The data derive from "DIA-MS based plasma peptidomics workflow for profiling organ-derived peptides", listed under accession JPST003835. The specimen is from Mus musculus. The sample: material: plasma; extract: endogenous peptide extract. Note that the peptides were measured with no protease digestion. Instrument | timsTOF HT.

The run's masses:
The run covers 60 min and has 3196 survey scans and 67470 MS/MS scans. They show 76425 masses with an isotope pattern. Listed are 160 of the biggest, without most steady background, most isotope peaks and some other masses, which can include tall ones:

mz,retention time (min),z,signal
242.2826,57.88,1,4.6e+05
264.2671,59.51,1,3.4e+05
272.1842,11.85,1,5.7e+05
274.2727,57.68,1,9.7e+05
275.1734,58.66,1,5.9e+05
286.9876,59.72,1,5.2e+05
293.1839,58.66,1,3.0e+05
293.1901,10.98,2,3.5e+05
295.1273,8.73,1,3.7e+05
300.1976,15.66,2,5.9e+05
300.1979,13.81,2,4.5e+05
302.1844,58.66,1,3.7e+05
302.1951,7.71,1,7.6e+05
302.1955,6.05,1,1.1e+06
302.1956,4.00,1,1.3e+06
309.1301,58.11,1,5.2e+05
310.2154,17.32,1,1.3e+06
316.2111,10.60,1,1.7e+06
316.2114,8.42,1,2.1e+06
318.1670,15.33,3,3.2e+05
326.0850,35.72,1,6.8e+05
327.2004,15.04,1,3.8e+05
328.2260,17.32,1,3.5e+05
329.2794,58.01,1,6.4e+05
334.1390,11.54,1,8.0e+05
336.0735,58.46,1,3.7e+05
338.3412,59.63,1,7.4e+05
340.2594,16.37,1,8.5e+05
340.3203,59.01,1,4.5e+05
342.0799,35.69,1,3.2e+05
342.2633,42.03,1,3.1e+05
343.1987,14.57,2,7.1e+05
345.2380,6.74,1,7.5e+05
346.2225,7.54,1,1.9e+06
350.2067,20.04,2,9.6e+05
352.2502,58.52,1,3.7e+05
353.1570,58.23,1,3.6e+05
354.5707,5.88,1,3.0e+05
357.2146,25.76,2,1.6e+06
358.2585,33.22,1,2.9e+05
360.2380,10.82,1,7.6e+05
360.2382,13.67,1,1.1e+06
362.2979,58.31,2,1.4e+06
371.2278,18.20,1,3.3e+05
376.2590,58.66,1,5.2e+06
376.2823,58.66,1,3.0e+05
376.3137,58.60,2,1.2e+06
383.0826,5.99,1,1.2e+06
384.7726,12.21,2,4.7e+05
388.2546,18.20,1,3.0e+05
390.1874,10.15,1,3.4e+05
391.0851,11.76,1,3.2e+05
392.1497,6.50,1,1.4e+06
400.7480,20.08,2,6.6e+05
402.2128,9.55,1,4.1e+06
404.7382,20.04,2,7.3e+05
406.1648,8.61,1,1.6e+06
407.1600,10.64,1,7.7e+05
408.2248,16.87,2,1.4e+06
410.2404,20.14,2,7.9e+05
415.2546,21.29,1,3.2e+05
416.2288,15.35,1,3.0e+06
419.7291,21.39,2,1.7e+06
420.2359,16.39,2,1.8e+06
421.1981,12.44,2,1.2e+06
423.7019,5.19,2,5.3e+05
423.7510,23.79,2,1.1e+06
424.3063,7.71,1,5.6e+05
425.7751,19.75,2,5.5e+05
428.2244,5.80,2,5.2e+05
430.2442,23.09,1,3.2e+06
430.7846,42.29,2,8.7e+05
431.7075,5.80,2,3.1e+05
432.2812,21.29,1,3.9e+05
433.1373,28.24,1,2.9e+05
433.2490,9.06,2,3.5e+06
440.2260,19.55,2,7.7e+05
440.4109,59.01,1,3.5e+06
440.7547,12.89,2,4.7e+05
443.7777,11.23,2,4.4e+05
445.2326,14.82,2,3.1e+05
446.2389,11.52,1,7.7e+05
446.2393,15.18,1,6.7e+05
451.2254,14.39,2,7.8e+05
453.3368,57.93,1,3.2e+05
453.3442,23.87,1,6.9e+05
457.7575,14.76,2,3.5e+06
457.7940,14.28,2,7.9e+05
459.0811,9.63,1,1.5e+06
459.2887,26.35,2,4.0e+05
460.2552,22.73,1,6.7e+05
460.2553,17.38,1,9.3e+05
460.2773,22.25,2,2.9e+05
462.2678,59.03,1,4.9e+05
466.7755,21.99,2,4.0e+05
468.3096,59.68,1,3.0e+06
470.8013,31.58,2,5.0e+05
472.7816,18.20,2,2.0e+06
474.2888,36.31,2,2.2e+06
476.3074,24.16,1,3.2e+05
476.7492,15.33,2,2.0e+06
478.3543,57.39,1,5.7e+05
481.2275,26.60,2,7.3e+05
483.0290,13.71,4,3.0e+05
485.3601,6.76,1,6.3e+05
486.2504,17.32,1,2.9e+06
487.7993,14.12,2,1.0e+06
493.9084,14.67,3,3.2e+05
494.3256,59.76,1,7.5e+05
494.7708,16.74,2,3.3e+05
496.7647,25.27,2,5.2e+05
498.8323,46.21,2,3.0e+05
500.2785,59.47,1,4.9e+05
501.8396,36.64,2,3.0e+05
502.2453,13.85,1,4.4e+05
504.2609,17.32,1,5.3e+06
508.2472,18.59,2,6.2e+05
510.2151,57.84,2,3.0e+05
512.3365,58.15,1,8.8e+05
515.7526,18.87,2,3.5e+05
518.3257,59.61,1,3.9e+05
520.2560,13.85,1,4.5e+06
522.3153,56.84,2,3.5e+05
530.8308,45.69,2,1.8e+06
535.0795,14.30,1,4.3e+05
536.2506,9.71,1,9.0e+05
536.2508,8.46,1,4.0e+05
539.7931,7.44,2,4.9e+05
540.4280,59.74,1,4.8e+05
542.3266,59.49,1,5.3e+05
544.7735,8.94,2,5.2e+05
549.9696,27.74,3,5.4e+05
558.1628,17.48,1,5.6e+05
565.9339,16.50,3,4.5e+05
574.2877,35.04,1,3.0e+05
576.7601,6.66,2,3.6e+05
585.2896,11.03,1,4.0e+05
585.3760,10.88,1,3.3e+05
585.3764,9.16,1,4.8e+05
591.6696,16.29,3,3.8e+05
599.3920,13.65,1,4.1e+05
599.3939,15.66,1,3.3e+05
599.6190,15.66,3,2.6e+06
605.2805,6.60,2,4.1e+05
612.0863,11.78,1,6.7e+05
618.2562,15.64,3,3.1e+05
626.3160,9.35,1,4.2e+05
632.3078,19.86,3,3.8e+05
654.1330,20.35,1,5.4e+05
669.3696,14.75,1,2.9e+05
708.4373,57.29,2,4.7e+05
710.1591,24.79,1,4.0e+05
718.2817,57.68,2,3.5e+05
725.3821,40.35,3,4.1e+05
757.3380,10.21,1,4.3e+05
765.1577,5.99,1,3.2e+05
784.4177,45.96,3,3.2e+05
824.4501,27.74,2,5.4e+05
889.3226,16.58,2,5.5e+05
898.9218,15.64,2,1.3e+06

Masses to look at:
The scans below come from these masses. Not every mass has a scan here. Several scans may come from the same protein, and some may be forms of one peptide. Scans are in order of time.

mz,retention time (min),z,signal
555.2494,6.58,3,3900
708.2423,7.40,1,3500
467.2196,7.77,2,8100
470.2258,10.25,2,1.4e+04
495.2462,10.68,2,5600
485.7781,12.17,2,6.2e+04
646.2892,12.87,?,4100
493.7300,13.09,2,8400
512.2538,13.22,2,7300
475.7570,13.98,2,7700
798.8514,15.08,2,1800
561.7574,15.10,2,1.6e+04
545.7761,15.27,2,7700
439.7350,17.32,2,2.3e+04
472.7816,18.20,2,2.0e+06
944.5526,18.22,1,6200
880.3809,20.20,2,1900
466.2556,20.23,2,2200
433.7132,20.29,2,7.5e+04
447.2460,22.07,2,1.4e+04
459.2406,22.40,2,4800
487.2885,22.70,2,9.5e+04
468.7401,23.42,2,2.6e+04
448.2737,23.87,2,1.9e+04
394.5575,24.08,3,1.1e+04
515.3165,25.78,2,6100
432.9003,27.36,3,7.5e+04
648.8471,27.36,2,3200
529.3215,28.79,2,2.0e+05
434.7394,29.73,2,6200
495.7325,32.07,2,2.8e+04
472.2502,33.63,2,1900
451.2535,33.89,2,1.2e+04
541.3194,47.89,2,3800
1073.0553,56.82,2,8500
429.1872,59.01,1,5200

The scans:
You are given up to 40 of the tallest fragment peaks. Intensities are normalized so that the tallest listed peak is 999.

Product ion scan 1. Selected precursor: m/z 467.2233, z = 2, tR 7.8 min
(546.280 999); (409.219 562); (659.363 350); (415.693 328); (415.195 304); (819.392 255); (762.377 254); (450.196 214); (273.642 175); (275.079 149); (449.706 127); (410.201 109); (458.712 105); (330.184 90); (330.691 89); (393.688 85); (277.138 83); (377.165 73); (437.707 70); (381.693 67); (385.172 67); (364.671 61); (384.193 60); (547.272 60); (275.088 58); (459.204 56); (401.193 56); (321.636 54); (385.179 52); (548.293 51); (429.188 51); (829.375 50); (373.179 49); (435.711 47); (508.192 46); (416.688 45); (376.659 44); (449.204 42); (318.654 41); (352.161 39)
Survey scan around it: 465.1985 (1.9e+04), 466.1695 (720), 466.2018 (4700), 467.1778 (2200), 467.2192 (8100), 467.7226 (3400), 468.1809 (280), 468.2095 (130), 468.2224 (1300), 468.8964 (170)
Peak assignments:
  409.219 y3
  546.280 y4
  273.642 y4^2
  659.363 y5
  330.184 y5^2
  762.377 y6
  381.693 y6^2
  819.392 y7
  410.201 y7^2
  275.079 b3
  373.179 y6-NH3^2
  401.193 y7-H2O^2
  508.192 b5-NH3
  458.712 parent-NH3^2
Possible peptides:
* NGCIHRSF (confidence 0.99)
Source protein: STE20-related kinase adapter protein beta (Stradb, Q8K4T3)

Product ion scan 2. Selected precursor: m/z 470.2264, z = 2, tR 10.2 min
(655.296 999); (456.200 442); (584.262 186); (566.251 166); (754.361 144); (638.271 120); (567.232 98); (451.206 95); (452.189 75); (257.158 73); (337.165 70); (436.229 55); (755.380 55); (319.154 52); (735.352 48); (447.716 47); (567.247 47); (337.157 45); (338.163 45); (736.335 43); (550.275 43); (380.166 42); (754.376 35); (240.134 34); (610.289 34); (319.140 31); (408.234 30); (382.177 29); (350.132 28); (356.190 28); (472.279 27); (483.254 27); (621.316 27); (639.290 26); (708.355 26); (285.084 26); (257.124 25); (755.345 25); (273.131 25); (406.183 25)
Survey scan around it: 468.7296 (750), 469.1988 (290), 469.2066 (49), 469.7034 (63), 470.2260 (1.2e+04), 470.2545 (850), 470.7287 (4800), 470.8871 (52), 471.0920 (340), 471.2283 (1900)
Peak assignments:
  319.140 y2
  456.200 y3
  584.262 y4
  655.296 y5
  754.361 y6
  356.190 b5
  621.316 b7
  735.352 b8
  566.251 y4-H2O
  567.232 y4-NH3
  638.271 y5-NH3
  337.165 int. AQH
  380.166 int. QHN
  436.229 int. VAQH
  451.206 int. AQHN
Possible peptides:
* GGAVAQHNW (confidence 0.99)
Source protein: Sarcosine dehydrogenase, mitochondrial (Sardh, Q99LB7)

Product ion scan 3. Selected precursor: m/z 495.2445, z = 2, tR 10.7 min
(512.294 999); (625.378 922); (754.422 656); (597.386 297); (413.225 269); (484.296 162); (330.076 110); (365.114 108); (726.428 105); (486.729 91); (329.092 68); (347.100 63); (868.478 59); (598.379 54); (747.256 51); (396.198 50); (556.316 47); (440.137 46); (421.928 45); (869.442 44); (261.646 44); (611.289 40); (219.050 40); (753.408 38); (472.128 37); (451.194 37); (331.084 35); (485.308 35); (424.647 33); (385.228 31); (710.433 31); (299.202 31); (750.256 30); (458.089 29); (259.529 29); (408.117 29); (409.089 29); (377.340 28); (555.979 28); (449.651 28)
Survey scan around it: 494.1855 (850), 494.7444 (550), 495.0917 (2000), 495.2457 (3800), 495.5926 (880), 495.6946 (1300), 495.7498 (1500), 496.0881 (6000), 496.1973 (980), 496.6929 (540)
Peak assignments:
  365.114 y3
  413.225 b4
  512.294 b5
  625.378 b6
  754.422 b7
  347.100 y3-H2O
  396.198 b4-NH3
  597.386 a6
  726.428 a7
  486.729 parent-NH3^2
Possible peptides:
* RGAQVIENC (confidence 0.99)
Source protein: Sarcosine dehydrogenase, mitochondrial (Sardh, Q99LB7)

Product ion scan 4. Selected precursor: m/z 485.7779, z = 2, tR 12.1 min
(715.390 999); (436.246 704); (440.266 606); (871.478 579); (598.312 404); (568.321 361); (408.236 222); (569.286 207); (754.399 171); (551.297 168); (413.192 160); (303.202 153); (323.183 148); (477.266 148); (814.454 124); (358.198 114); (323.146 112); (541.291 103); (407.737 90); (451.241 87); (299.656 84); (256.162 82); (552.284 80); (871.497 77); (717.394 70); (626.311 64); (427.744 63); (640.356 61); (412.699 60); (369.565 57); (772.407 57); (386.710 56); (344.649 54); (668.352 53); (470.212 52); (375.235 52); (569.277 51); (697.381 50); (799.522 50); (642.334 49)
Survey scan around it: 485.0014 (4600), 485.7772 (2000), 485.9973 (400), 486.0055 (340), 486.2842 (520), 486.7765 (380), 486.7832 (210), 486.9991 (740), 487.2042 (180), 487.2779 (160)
Peak assignments:
  303.202 y3
  440.266 y4
  568.321 y5
  715.390 y6
  358.198 y6^2
  814.454 y7
  407.737 y7^2
  871.478 y8
  436.246 y8^2
  256.162 b3
  668.352 b6
  551.297 y5-NH3
  640.356 a6
  477.266 parent-NH3^2
  323.146 int. QHG
  323.183 int. HGK
  413.192 int. FQH
  451.241 int. QHGK
  470.212 int. FQHG
Possible peptides:
* VGVFQHGKV (confidence 0.99)
Source protein: Heat shock cognate 71 kDa protein (Hspa8, P63017) (or a close relative)

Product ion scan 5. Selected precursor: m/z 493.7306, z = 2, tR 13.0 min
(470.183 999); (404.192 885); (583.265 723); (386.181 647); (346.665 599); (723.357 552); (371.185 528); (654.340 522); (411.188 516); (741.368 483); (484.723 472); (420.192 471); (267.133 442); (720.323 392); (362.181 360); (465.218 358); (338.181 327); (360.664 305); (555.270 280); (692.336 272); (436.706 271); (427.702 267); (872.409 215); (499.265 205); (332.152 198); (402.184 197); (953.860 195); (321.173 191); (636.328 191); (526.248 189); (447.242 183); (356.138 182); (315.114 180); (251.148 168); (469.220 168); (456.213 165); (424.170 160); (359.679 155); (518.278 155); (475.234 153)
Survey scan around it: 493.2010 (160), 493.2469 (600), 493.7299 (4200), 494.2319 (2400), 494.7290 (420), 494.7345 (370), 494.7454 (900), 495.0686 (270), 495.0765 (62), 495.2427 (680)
Peak assignments:
  267.133 y2
  404.192 y3
  654.340 y5
  741.368 y6
  371.185 y6^2
  872.409 y7
  436.706 y7^2
  465.218 y8^2
  470.183 b5
  583.265 b6
  720.323 b7
  360.664 b7^2
  411.188 b8^2
  386.181 y3-H2O
  499.265 y4-H2O
  636.328 y5-H2O
  723.357 y6-H2O
  362.181 y6-H2O^2
  427.702 y7-H2O^2
  456.213 y8-H2O^2
  315.114 b4-H2O
  402.184 b8-H2O^2
  555.270 a6
  484.723 parent-H2O^2
  251.148 int. HL
  338.181 int. SHL
  356.138 int. MSH
  469.220 int. MSHL
Possible peptides:
* GGMSHLHTF (confidence 0.99)
Source protein: Tripartite motif-containing protein 14 (Trim14, Q8BVW3)

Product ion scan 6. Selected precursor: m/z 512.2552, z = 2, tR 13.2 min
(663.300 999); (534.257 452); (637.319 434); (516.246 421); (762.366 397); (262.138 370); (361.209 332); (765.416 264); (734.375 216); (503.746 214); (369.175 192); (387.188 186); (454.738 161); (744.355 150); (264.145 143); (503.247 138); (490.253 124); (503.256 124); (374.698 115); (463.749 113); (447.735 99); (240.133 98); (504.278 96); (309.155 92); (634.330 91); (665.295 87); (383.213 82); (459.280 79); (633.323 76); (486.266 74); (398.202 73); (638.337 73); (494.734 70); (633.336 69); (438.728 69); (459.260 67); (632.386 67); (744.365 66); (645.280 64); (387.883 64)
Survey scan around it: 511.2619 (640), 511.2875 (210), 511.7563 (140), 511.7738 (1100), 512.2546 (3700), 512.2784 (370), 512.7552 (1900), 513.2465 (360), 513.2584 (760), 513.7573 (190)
Peak assignments:
  262.138 y2
  361.209 y3
  490.253 y4
  637.319 y5
  765.416 y6
  383.213 y6^2
  447.735 y7^2
  387.188 b3
  534.257 b4
  663.300 b5
  762.366 b6
  374.698 y6-NH3^2
  438.728 y7-H2O^2
  369.175 b3-H2O
  516.246 b4-H2O
  744.355 b6-H2O
  734.375 a6
  503.247 parent-H2O^2
  503.746 parent-NH3^2
Possible peptides:
* [Acetyl]-SEKFEVKD (confidence 0.99)
Source protein: Galectin-2 (Lgals2, Q9CQW5)

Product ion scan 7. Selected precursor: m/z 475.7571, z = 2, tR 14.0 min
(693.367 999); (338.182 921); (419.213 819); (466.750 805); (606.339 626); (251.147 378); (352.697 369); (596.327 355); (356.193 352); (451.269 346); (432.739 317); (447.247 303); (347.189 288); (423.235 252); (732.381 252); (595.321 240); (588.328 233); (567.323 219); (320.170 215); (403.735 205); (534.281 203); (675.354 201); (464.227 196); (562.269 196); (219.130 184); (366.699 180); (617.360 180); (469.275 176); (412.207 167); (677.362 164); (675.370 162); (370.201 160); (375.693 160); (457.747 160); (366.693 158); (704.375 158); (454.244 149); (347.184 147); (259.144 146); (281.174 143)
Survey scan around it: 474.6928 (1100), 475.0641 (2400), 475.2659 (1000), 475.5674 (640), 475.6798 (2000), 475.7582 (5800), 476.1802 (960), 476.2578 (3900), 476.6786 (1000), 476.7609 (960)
Peak assignments:
  219.130 y2
  356.193 y3
  469.275 y4
  606.339 y5
  693.367 y6
  347.189 y6^2
  403.735 y7^2
  595.321 b6
  732.381 b7
  366.693 b7^2
  338.182 y3-H2O
  451.269 y4-H2O
  588.328 y5-H2O
  675.354 y6-H2O
  423.235 y8-H2O^2
  464.227 b5-H2O
  567.323 a6
  466.750 parent-H2O^2
Possible peptides:
* SGLSHLHSL (confidence 0.99)
Source protein: STE20-related kinase adapter protein beta (Stradb, Q8K4T3)

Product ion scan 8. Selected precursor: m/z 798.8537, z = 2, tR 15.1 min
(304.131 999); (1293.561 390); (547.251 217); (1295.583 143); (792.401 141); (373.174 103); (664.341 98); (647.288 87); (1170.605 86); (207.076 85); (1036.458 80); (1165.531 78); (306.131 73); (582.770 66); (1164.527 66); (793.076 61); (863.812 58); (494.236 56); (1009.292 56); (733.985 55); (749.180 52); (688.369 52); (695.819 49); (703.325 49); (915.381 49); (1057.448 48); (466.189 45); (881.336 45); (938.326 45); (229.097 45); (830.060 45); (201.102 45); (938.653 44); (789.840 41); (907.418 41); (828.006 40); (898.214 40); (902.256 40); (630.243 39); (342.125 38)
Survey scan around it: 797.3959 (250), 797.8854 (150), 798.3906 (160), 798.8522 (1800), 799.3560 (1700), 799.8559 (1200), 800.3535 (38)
Peak assignments:
  207.076 y2
  304.131 y3
  494.236 b4
  664.341 b6
  792.401 b7
  907.418 b8
  1036.458 b9
  547.251 b10^2
  1164.527 b11
  582.770 b11^2
  1293.561 b12
  647.288 b12^2
  695.819 b13^2
  789.840 parent-H2O^2
  1165.531 b11 M+1
Possible peptides:
* HVQEGLQDEGAEPMG (confidence 0.99)
Source protein: Ezrin (Ezr, P26040)

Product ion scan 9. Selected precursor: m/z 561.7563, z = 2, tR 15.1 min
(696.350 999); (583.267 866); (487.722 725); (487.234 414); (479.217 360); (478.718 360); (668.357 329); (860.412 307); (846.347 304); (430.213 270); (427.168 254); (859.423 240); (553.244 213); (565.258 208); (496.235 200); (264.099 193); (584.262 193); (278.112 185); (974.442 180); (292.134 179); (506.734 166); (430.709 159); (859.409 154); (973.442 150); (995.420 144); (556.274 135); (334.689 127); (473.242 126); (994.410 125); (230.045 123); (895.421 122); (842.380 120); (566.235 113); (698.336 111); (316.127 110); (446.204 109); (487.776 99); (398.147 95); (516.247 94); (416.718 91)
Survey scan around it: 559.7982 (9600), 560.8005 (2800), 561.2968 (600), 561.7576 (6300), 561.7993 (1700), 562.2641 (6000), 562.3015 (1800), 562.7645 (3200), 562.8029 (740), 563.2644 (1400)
Peak assignments:
  264.099 y2
  427.168 y3
  994.410 y8
  446.204 b4
  583.267 b5
  292.134 b5^2
  696.350 b6
  859.409 b7
  430.213 b7^2
  973.442 b8
  487.234 b8^2
  565.258 b5-H2O
  566.235 b5-NH3
  842.380 b7-NH3
  478.718 b8-NH3^2
  668.357 a6
  553.244 parent-NH3^2
  278.112 int. YN
  398.147 int. MEH
  479.217 b8-NH3^2 M+1
  974.442 b8 M+1
  995.420 y8 M+1
Possible peptides:
* KGMEHLYNM (confidence 0.99)
Source protein: Estrogen receptor (Esr1, P19785)

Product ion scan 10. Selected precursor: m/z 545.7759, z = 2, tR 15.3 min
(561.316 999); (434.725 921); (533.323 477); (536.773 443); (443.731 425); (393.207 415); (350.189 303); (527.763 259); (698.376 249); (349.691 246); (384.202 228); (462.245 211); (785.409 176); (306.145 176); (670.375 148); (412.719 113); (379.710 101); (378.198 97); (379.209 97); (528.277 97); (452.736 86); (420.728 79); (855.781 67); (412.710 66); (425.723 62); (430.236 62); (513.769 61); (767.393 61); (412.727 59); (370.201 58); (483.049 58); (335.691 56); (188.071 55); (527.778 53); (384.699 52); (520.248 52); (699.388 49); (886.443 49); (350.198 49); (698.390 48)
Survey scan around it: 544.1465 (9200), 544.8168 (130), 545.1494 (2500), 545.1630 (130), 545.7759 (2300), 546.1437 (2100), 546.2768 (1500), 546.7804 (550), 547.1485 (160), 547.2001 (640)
Peak assignments:
  306.145 y2
  462.245 b4
  561.316 b5
  698.376 b6
  349.691 b6^2
  785.409 b7
  393.207 b7^2
  886.443 b8
  443.731 b8^2
  767.393 b7-H2O
  384.202 b7-H2O^2
  384.699 b7-NH3^2
  434.725 b8-H2O^2
  533.323 a5
  670.375 a6
  536.773 parent-H2O^2
Possible peptides:
* RGTFVHSTW (confidence 0.95)
Source protein: Guanine deaminase (Gda, Q9R111)

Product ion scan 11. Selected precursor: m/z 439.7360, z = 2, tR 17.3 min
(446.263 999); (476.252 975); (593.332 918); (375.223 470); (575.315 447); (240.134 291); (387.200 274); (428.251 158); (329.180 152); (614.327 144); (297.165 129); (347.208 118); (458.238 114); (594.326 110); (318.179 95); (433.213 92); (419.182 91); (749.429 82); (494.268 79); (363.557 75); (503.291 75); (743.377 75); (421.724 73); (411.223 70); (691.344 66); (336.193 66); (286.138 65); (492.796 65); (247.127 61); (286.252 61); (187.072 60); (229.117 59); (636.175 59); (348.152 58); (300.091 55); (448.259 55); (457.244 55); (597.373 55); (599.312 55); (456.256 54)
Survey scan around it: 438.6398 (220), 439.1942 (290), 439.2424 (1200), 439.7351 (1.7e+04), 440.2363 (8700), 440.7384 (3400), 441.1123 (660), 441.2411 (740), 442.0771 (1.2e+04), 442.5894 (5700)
Peak assignments:
  247.127 y2
  375.223 y3
  446.263 y4
  593.332 y5
  297.165 y5^2
  749.429 y7
  187.072 b2
  286.138 b3
  433.213 b4
  229.117 y2-H2O
  428.251 y4-H2O
  575.315 y5-H2O
  614.327 b6-H2O
  743.377 b7-H2O
  329.180 int. AKE
  347.208 int. FAK
  476.252 int. FAKE
Possible peptides:
* EGVFAKEV (confidence 0.99)
Source protein: Fatty acid synthase (Fasn, P19096)

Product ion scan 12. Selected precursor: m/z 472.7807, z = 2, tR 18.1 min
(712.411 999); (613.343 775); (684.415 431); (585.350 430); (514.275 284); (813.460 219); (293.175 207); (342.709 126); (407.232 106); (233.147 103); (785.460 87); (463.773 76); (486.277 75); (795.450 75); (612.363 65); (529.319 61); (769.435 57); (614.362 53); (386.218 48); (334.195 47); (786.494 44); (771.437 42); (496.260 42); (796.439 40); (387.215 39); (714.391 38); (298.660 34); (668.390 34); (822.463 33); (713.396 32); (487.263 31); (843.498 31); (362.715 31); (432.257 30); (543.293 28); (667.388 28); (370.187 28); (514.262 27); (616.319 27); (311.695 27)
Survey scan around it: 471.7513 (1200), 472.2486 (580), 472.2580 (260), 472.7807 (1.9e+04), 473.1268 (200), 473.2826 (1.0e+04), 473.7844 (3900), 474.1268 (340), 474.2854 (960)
Peak assignments:
  233.147 y2
  786.494 y7
  843.498 y8
  386.218 b4
  514.275 b5
  613.343 b6
  712.411 b7
  813.460 b8
  407.232 b8^2
  496.260 b5-H2O
  298.660 b6-NH3^2
  795.450 b8-H2O
  796.439 b8-NH3
  486.277 a5
  585.350 a6
  684.415 a7
  785.460 a8
  463.773 parent-H2O^2
Possible peptides:
* TGARQVVTL (confidence 0.99)
Source protein: 3-ketoacyl-CoA thiolase A, peroxisomal (Acaa1a, Q921H8) (or a close relative)

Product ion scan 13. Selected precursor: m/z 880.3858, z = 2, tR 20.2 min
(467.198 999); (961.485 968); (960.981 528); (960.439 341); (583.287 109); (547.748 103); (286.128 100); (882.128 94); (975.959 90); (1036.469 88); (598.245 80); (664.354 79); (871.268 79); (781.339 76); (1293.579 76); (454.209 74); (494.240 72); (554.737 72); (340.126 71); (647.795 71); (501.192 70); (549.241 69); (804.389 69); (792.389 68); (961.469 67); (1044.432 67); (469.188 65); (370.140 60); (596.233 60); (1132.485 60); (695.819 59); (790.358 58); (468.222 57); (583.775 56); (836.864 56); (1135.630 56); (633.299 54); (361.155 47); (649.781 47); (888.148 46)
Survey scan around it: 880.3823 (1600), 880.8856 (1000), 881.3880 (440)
Against scan 8, this peptide measures about 163.06 Da heavier. Shared peaks include scan 8's b4, b6, b7, b9, b12 and b13^2. Moved by the same mass: scan 8's y2 to 370.140 (y3 here), y3 to 467.198 (y4 here).
Peak assignments:
  370.140 y3
  467.198 y4
  596.233 y5
  494.240 b4
  664.354 b6
  792.389 b7
  454.209 b8^2
  1036.469 b9
  1293.579 b12
  695.819 b13^2
  781.339 b15-NH3^2
Possible peptides:
* HVQEGLQDEGAEPMGY (confidence 0.99)
Source protein: Ezrin (Ezr, P26040)

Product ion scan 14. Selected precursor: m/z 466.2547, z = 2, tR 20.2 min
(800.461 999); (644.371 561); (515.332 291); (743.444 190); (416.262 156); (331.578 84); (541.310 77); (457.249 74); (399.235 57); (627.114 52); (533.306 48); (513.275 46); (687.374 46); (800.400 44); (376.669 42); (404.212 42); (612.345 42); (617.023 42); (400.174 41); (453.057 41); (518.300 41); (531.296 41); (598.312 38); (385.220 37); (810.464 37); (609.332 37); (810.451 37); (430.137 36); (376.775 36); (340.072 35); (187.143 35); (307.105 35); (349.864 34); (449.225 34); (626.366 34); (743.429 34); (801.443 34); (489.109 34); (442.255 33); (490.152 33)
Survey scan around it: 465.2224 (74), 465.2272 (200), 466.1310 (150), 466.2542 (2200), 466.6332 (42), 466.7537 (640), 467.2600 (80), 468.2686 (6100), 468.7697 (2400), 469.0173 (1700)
Peak assignments:
  416.262 y3
  515.332 y4
  644.371 y5
  743.444 y6
  800.461 y7
  800.400 b7
  399.235 y3-NH3
  626.366 y5-H2O
  457.249 parent-H2O^2
  385.220 int. EVR
  513.275 int. EVRQ
Possible peptides:
* MGVEVRQI (confidence 0.99)
Source protein: Fatty acid synthase (Fasn, P19096)

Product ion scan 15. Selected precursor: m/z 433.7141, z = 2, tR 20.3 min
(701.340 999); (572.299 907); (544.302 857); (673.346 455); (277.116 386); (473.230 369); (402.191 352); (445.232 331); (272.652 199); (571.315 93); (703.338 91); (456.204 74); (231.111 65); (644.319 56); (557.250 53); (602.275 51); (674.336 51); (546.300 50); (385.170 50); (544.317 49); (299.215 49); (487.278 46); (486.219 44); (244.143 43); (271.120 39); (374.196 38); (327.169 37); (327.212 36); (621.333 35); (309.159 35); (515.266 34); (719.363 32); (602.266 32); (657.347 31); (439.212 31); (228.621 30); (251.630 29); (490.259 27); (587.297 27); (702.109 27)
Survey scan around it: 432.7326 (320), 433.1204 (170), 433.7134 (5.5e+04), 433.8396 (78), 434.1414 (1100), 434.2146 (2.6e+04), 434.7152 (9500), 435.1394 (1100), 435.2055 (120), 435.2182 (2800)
Peak assignments:
  621.333 y5
  402.191 b4
  473.230 b5
  572.299 b6
  701.340 b7
  277.116 y2-H2O
  385.170 b4-NH3
  456.204 b5-NH3
  374.196 a4
  445.232 a5
  544.302 a6
  673.346 a7
  327.212 int. RAV
Possible peptides:
* GGMRAVEF (confidence 0.99)
Source protein: Transitional endoplasmic reticulum ATPase (Vcp, Q01853)

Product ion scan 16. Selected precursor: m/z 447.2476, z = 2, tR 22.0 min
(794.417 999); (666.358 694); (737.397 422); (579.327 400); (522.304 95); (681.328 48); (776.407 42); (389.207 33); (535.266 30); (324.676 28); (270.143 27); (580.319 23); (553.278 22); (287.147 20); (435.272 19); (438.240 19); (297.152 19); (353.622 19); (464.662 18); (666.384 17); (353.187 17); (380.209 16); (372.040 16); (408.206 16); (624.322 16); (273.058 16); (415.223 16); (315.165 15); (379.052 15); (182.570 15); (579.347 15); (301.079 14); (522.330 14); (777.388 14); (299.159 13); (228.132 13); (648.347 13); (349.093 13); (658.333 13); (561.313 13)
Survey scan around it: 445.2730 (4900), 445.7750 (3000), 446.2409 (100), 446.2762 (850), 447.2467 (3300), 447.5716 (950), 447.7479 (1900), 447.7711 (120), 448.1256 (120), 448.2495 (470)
Peak assignments:
  435.272 y3
  522.304 y4
  579.327 y5
  666.358 y6
  737.397 y7
  794.417 y8
  228.132 b3
  315.165 b4
  561.313 y5-H2O
  648.347 y6-H2O
  324.676 y6-H2O^2
  776.407 y8-H2O
  777.388 y8-NH3
  438.240 parent-H2O^2
Possible peptides:
* VGASGSFRL (confidence 0.99)
Source protein: Histone H1.0 (H1-0, P10922)

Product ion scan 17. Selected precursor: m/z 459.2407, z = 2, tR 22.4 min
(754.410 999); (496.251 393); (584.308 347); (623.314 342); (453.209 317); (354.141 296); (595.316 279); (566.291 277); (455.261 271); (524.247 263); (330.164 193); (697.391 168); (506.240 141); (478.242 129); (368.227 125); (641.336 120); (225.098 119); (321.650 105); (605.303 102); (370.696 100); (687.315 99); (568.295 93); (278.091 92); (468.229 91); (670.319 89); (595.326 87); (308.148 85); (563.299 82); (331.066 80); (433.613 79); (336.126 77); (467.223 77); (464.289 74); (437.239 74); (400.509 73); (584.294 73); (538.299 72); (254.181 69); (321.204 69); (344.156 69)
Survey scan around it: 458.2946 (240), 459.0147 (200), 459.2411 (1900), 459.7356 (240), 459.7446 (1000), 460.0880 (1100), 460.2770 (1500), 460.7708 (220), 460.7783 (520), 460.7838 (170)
Peak assignments:
  368.227 y3
  455.261 y4
  584.308 y5
  697.391 y6
  754.410 y7
  687.315 b6
  344.156 b6^2
  566.291 y5-H2O
  330.164 int. IES
  354.141 int. ESH
  453.209 int. ESHV
  467.223 int. IESH
Possible peptides:
* YGIESHVL (confidence 0.99)
Source protein: Sarcosine dehydrogenase, mitochondrial (Sardh, Q99LB7)

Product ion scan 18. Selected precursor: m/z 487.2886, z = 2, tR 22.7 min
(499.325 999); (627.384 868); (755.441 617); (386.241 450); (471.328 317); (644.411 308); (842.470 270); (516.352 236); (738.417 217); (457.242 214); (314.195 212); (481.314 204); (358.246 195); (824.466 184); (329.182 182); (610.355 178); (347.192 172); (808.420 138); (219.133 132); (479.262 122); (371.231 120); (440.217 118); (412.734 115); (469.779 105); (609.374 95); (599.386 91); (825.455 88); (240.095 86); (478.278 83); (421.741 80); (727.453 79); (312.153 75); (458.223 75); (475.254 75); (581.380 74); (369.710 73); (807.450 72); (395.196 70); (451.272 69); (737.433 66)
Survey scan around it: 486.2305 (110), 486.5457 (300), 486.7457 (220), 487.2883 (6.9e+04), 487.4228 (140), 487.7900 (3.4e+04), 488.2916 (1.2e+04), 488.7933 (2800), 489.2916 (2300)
Peak assignments:
  219.133 y2
  347.192 y3
  475.254 y4
  386.241 b4
  499.325 b5
  627.384 b6
  314.195 b6^2
  755.441 b7
  842.470 b8
  421.741 b8^2
  329.182 y3-H2O
  457.242 y4-H2O
  458.223 y4-NH3
  481.314 b5-H2O
  609.374 b6-H2O
  610.355 b6-NH3
  737.433 b7-H2O
  738.417 b7-NH3
  369.710 b7-NH3^2
  824.466 b8-H2O
  825.455 b8-NH3
  412.734 b8-H2O^2
  358.246 a4
  471.328 a5
  599.386 a6
  727.453 a7
  478.278 parent-H2O^2
  371.231 int. GSLL
Possible peptides:
* KGSLLQQSL (confidence 0.99)
Source protein: Mitochondrial import inner membrane translocase subunit Tim23 (Timm23, Q9WTQ8)

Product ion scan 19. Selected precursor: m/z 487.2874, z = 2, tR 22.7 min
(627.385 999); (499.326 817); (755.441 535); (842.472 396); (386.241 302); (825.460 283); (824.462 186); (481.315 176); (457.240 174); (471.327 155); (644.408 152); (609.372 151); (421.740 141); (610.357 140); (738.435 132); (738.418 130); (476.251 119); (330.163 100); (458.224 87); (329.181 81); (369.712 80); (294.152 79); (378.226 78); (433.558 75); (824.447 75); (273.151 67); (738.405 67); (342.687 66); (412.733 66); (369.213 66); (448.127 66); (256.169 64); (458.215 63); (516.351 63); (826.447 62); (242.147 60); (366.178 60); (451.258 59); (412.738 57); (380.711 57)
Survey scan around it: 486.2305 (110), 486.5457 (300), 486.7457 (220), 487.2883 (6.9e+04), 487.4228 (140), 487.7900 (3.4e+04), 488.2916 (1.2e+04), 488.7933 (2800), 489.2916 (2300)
The same precursor as scan 18 and at about the same time. The peaks in common include that scan's b4, b5, b6, b7, b8 and b8^2.
Peak assignments:
  386.241 b4
  499.326 b5
  627.385 b6
  755.441 b7
  378.226 b7^2
  842.472 b8
  421.740 b8^2
  329.181 y3-H2O
  330.163 y3-NH3
  457.240 y4-H2O
  458.224 y4-NH3
  369.213 b4-NH3
  481.315 b5-H2O
  609.372 b6-H2O
  610.357 b6-NH3
  738.418 b7-NH3
  369.712 b7-NH3^2
  824.462 b8-H2O
  412.733 b8-H2O^2
  471.327 a5
Possible peptides:
* KGSLLQQSL (confidence 0.99)
Source protein: Mitochondrial import inner membrane translocase subunit Tim23 (Timm23, Q9WTQ8)

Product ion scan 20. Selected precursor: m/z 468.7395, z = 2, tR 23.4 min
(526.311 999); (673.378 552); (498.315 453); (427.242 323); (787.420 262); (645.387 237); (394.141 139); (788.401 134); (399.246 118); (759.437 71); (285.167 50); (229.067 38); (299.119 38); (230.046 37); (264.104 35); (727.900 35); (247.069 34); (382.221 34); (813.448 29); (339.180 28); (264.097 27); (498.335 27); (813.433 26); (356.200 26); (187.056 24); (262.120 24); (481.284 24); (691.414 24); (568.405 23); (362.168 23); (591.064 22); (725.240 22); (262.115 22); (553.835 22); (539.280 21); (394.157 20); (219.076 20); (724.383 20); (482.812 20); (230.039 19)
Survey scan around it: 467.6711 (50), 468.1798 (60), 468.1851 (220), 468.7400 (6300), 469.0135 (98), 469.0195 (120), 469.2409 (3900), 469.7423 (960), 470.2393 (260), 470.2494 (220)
Peak assignments:
  264.104 y2
  285.167 b3
  356.200 b4
  427.242 b5
  526.311 b6
  673.378 b7
  787.420 b8
  394.141 y3-NH3
  339.180 b4-NH3
  399.246 a5
  498.315 a6
  645.387 a7
  262.120 int. FN
Possible peptides:
* RGAAAVFNM (confidence 0.99)
Source protein: Sarcosine dehydrogenase, mitochondrial (Sardh, Q99LB7)

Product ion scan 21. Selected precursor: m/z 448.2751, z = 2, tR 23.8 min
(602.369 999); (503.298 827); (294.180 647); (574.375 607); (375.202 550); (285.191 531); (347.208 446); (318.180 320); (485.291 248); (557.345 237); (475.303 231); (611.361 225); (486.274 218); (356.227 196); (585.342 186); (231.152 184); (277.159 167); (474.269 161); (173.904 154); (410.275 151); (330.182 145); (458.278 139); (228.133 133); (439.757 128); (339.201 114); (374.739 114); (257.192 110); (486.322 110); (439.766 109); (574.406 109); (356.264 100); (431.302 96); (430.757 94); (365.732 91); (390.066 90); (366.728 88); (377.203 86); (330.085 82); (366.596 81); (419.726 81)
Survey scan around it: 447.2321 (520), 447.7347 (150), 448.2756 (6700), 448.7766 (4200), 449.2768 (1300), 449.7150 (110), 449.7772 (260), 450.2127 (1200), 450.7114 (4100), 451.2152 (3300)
Peak assignments:
  294.180 y2
  611.361 y5
  285.191 b3
  356.227 b4
  503.298 b5
  602.369 b6
  365.732 b7^2
  277.159 y2-NH3
  347.208 y6-NH3^2
  339.201 b4-NH3
  485.291 b5-H2O
  486.274 b5-NH3
  585.342 b6-NH3
  257.192 a3
  475.303 a5
  439.757 parent-NH3^2
  228.133 int. GVA
  318.180 int. VAF
  375.202 int. GVAF
Possible peptides:
* KGVAFVKF (confidence 0.98)
Source protein: RNA-binding protein 45 (Rbm45, Q8BHN5)

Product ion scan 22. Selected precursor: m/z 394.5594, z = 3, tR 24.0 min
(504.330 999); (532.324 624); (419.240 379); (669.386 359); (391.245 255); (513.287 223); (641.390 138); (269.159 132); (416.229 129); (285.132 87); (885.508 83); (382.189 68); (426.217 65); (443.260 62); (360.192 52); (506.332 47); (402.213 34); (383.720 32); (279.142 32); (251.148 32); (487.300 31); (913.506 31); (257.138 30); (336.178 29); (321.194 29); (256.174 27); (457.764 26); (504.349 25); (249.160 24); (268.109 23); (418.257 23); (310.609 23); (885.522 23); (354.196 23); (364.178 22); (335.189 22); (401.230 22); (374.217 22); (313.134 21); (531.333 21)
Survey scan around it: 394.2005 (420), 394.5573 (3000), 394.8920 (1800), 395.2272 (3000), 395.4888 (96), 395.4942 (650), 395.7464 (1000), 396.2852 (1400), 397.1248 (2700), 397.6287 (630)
Peak assignments:
  269.159 y2
  416.229 y3
  513.287 y4
  256.174 b2
  419.240 b3
  532.324 b4
  669.386 b5
  335.189 b5^2
  383.720 b6^2
  913.506 b7
  401.230 b3-H2O
  402.213 b3-NH3
  391.245 a3
  504.330 a4
  641.390 a5
  885.508 a7
  257.138 int. FH-CO
  285.132 int. FH
  382.189 int. HPF
Possible peptides:
* RVYIHPFHL (confidence 0.99)
Source protein: Angiotensinogen (Agt, P11859)

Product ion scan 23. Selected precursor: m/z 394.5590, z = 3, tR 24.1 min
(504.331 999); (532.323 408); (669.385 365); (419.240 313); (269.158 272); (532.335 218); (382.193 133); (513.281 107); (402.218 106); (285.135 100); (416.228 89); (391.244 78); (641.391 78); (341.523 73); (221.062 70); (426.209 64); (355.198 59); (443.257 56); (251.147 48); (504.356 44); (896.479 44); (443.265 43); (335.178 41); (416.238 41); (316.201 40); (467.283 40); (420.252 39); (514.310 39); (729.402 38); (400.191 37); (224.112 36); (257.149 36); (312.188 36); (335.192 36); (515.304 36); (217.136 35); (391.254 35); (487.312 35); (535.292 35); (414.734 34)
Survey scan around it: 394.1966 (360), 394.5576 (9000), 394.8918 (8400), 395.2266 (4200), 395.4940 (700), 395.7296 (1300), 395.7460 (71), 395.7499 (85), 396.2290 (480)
The same precursor as scan 22 and at about the same time. Recurring here: that scan's b3, b4, b5, b5^2, y2, y3 and y4.
Peak assignments:
  269.158 y2
  416.228 y3
  513.281 y4
  257.149 y4^2
  419.240 b3
  532.323 b4
  669.385 b5
  335.192 b5^2
  402.218 b3-NH3
  514.310 b4-H2O
  515.304 b4-NH3
  896.479 b7-NH3
  391.244 a3
  504.331 a4
  641.391 a5
  285.135 int. FH
Possible peptides:
* RVYIHPFHL (confidence 0.99)
Source protein: Angiotensinogen (Agt, P11859)

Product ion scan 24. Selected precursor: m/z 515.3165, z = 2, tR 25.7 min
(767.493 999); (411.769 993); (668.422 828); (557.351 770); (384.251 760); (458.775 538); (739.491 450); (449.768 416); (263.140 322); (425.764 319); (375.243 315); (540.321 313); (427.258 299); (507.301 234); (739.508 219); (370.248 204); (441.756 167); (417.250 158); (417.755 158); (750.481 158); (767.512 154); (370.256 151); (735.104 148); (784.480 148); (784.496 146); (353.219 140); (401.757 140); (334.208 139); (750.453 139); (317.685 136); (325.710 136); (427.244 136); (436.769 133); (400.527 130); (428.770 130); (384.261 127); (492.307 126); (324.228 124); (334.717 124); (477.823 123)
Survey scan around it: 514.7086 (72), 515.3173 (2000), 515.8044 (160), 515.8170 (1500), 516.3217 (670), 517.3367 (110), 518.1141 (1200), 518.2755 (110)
Peak assignments:
  263.140 y2
  427.244 b4
  540.321 b5
  668.422 b6
  334.717 b6^2
  767.493 b7
  384.251 b7^2
  449.768 b8^2
  325.710 b6-H2O^2
  750.453 b7-NH3
  375.243 b7-H2O^2
Possible peptides:
* NGVRLKVML (confidence 0.95)
Source protein: RNA-binding protein 45 (Rbm45, Q8BHN5)

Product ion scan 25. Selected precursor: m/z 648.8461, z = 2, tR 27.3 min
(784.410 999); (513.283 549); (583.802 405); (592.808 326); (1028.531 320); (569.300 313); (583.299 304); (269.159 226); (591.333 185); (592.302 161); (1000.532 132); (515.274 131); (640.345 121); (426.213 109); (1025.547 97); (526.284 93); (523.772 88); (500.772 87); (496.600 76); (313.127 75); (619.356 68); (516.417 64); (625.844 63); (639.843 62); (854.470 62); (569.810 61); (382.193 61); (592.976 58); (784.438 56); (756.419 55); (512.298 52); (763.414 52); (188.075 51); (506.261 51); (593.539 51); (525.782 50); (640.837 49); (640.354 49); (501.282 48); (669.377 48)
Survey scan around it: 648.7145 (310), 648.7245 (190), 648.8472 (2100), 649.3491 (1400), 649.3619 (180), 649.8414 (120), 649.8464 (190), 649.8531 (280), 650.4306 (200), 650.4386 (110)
Against scan 22, this peptide measures about 115.02 Da heavier. Recurring here: that scan's y2 and y4. Moved by the same mass: scan 22's b5 to 784.410 (b6 here), b7 to 1028.531 (b8 here).
Peak assignments:
  269.159 y2
  513.283 y4
  591.333 y9^2
  784.410 b6
  1028.531 b8
  583.299 b9^2
  506.261 b8-NH3^2
  756.419 a6
  1000.532 a8
  639.843 parent-H2O^2
  583.802 b9^2 M+1
Possible peptides:
* DRVYIHPFHL (confidence 0.99)
Source protein: Angiotensinogen (Agt, P11859)

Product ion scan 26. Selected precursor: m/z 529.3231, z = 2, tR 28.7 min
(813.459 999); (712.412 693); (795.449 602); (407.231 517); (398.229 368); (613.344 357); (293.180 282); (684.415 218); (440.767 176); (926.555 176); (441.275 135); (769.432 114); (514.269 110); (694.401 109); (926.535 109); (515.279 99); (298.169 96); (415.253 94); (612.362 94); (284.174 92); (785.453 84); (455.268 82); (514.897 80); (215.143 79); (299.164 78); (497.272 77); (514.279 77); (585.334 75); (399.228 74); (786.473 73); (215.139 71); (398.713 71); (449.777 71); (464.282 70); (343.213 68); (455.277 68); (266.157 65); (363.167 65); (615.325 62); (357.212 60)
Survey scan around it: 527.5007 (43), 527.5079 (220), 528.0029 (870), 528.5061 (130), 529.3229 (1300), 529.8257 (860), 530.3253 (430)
Against scan 12, the neutral mass is about 113.08 Da heavier. The peaks in common include that scan's b5, b6, b7, b8 and b8^2.
Peak assignments:
  514.269 b5
  613.344 b6
  712.412 b7
  813.459 b8
  407.231 b8^2
  926.535 b9
  441.275 y8-H2O^2
  298.169 b6-H2O^2
  694.401 b7-H2O
  795.449 b8-H2O
  398.229 b8-H2O^2
  398.713 b8-NH3^2
  455.268 b9-NH3^2
  684.415 a7
  215.139 int. TL
Possible peptides:
* TGARQVVTLL (confidence 0.99)
Source protein: 3-ketoacyl-CoA thiolase A, peroxisomal (Acaa1a, Q921H8) (or a close relative)

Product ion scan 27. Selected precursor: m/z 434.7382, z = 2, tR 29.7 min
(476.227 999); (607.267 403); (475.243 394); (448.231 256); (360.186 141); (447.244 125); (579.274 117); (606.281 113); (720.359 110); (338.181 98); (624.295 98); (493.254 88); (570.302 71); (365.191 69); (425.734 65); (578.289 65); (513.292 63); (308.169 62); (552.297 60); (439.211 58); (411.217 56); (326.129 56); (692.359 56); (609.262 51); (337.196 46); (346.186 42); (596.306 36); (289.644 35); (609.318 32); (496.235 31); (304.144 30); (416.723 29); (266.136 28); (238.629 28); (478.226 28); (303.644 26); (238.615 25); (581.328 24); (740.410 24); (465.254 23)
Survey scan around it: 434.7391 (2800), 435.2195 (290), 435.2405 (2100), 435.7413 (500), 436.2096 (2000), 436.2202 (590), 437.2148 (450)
Peak assignments:
  513.292 y4
  570.302 y5
  740.410 y7
  493.254 b5
  624.295 b6
  338.181 b4-H2O
  475.243 b5-H2O
  476.227 b5-NH3
  238.615 b5-NH3^2
  606.281 b6-H2O
  607.267 b6-NH3
  303.644 b6-H2O^2
  720.359 b7-NH3
  360.186 b7-H2O^2
  425.734 parent-H2O^2
  326.129 int. GHM
  365.191 int. GLGH
  439.211 int. LGHM
Possible peptides:
* QGLGHMLL (confidence 0.99)
Source protein: Lipid transferase CIDEB (Cideb, O70303)

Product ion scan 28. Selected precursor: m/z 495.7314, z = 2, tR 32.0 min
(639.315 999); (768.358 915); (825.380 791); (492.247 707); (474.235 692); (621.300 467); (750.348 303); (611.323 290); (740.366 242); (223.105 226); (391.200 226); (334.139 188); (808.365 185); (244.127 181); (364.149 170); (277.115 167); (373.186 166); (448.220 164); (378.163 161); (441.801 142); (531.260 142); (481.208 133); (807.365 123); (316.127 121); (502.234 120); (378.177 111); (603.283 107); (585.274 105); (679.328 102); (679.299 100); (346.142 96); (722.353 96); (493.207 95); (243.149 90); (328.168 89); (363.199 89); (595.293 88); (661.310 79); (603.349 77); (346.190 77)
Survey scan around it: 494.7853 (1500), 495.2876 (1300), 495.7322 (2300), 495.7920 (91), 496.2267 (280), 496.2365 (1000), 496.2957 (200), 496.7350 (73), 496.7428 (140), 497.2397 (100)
Peak assignments:
  223.105 y2
  244.127 b2
  391.200 b3
  492.247 b4
  639.315 b5
  768.358 b6
  825.380 b7
  334.139 y3-H2O
  481.208 y4-H2O
  373.186 b3-H2O
  474.235 b4-H2O
  621.300 b5-H2O
  750.348 b6-H2O
  807.365 b7-H2O
  363.199 a3
  611.323 a5
  740.366 a6
  346.142 int. DFT-H2O
  364.149 int. DFT
Possible peptides:
* KDFTFEGF (confidence 0.98)
Source protein: Protein zer-1 homolog (Zer1, Q80ZJ6)

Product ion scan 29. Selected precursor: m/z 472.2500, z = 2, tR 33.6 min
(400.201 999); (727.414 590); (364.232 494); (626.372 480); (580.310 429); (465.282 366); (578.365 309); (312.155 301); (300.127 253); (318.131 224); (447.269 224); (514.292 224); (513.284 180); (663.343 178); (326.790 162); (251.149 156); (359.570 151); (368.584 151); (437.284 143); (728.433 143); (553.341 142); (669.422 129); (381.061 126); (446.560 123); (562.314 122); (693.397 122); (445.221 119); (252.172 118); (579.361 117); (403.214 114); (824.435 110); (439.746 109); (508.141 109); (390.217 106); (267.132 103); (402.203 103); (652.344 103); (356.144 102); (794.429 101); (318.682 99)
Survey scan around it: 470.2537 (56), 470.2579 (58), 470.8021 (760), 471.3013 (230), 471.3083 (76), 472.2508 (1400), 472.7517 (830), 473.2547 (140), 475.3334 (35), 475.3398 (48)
Peak assignments:
  400.201 y3
  513.284 y4
  626.372 y5
  727.414 y6
  318.131 b3
  794.429 b7
  824.435 y7-H2O
  663.343 b6-H2O
  364.232 int. LIH
  465.282 int. TLIH
Possible peptides:
* TDTLIHLM (confidence 0.99)
Source protein: Estrogen receptor (Esr1, P19785)

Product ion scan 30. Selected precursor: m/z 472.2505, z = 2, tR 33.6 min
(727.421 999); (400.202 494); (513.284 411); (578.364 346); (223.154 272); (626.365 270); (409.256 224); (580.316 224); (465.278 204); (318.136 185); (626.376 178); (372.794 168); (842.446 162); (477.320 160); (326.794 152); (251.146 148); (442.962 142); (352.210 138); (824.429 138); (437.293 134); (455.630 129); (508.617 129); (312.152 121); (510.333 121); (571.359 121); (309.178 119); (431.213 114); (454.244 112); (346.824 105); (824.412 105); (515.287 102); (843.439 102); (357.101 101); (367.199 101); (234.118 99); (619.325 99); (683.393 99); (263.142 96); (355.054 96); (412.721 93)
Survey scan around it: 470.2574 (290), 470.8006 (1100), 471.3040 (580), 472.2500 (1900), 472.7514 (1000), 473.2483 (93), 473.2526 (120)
The same precursor as scan 29 and at about the same time. Recurring here: scan 29's y3, y4, y5 and y6.
Peak assignments:
  263.142 y2
  400.202 y3
  513.284 y4
  626.365 y5
  727.421 y6
  842.446 y7
  431.213 b4
  824.429 y7-H2O
  412.721 y7-H2O^2
  477.320 int. LIHL
Possible peptides:
* TDTLIHLM (confidence 0.99)
Source protein: Estrogen receptor (Esr1, P19785)

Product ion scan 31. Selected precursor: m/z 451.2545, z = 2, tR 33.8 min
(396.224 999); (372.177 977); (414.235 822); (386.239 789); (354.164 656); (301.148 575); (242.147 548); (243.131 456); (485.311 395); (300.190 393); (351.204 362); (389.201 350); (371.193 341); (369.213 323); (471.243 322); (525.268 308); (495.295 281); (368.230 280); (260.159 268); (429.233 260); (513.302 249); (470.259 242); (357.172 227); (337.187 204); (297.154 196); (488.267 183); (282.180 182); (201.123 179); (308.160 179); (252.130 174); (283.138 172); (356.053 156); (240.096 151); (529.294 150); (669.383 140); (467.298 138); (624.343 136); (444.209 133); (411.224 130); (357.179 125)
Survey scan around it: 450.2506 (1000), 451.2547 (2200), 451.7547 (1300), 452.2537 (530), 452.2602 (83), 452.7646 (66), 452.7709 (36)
Peak assignments:
  260.159 y2
  389.201 y3
  488.267 y4
  301.148 b4
  414.235 b5
  513.302 b6
  242.147 y2-H2O
  243.131 y2-NH3
  371.193 y3-H2O
  372.177 y3-NH3
  470.259 y4-H2O
  471.243 y4-NH3
  283.138 b4-H2O
  396.224 b5-H2O
  495.295 b6-H2O
  624.343 b7-H2O
  386.239 a5
  201.123 int. SL
  282.180 int. VSL-H2O
  300.190 int. VSL
  357.172 int. VEQ
  429.233 int. SLVE
Possible peptides:
* GGVSLVEQL (confidence 0.99)
Source protein: Histidine--tRNA ligase, cytoplasmic (Hars1, Q61035)

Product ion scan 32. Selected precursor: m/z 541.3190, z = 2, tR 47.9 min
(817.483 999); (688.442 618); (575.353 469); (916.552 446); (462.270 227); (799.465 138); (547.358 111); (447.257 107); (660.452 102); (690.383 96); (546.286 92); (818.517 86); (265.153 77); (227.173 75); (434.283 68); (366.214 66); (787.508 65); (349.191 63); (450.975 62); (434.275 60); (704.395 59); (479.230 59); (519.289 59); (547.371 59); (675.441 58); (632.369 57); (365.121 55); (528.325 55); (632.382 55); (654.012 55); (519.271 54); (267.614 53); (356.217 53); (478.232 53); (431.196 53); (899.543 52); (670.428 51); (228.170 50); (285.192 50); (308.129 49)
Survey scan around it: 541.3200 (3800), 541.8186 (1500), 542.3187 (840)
Peak assignments:
  265.153 y2
  349.191 b3
  462.270 b4
  575.353 b5
  688.442 b6
  817.483 b7
  916.552 b8
  670.428 b6-H2O
  799.465 b7-H2O
  434.275 a4
  547.358 a5
  227.173 int. LL
  356.217 int. LLE
Possible peptides:
* KGYLLLEVF (confidence 0.99)
Source protein: Lysosomal dipeptide transporter MFSD1 (Mfsd1, Q9DC37)

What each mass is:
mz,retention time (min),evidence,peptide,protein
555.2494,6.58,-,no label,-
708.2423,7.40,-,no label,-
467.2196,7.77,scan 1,NGCIHRSF,Stradb
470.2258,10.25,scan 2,GGAVAQHNW,Sardh
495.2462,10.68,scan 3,RGAQVIENC,Sardh
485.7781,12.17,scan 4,VGVFQHGKV,Hspa8 (or a close relative)
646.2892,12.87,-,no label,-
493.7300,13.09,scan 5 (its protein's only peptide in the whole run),GGMSHLHTF,Trim14 (rests on one peptide)
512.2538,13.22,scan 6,[Acetyl]-SEKFEVKD,Lgals2
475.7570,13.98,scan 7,SGLSHLHSL,Stradb
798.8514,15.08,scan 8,HVQEGLQDEGAEPMG,Ezr
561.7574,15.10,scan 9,KGMEHLYNM,Esr1
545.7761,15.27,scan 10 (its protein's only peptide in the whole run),RGTFVHSTW,Gda (rests on one peptide)
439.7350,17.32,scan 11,EGVFAKEV,Fasn
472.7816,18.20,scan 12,TGARQVVTL,Acaa1a (or a close relative)
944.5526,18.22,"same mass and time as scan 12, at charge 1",TGARQVVTL,Acaa1a (or a close relative)
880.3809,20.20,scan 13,HVQEGLQDEGAEPMGY,Ezr
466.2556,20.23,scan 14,MGVEVRQI,Fasn
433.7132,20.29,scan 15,GGMRAVEF,Vcp
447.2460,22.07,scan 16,VGASGSFRL,H1-0
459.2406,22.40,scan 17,YGIESHVL,Sardh
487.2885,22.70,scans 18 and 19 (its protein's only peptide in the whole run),KGSLLQQSL,Timm23 (rests on one peptide)
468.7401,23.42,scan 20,RGAAAVFNM,Sardh
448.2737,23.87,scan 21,KGVAFVKF,Rbm45
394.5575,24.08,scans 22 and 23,RVYIHPFHL,Agt
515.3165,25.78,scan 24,NGVRLKVML,Rbm45
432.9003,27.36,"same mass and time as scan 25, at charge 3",DRVYIHPFHL,Agt
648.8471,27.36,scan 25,DRVYIHPFHL,Agt
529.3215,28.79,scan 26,TGARQVVTLL,Acaa1a (or a close relative)
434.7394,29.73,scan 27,QGLGHMLL,Cideb
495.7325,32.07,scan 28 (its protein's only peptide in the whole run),KDFTFEGF,Zer1 (rests on one peptide)
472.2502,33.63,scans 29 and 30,TDTLIHLM,Esr1
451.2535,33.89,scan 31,GGVSLVEQL,Hars1
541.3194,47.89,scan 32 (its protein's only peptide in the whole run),KGYLLLEVF,Mfsd1 (rests on one peptide)
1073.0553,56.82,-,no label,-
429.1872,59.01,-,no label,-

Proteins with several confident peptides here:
- Scans 1 and 7: 2 peptides of STE20-related kinase adapter protein beta (Stradb, Q8K4T3). These scans cover residues 178-185 and 201-209 of its 418 residues.
- Scans 2, 3, 17 and 20: 4 peptides of Sarcosine dehydrogenase, mitochondrial (Sardh, Q99LB7). These scans cover residues 176-183, 228-236, 566-574 and 650-658 of its 919 residues.
- Scans 8 and 13: 2 peptides of Ezrin (Ezr, P26040). These scans cover residues 484-499 of its 586 residues.
- Scans 9, 29 and 30: 2 peptides of Estrogen receptor (Esr1, P19785). These scans cover residues 487-494 and 524-532 of its 599 residues.
- Scans 11 and 14: 2 peptides of Fatty acid synthase (Fasn, P19096). These scans cover residues 668-675 and 2152-2159 of its 2504 residues.
- Scans 12 and 26: 2 peptides of 3-ketoacyl-CoA thiolase A, peroxisomal (Acaa1a, Q921H8). These scans cover residues 382-391 of its 424 residues. Each could also come from a close relative.
- Scans 21 and 24: 2 peptides of RNA-binding protein 45 (Rbm45, Q8BHN5). These scans cover residues 66-73 and 453-461 of its 476 residues.
- Scans 22, 23 and 25: 2 peptides of Angiotensinogen (Agt, P11859). These scans cover residues 25-34 of its 477 residues.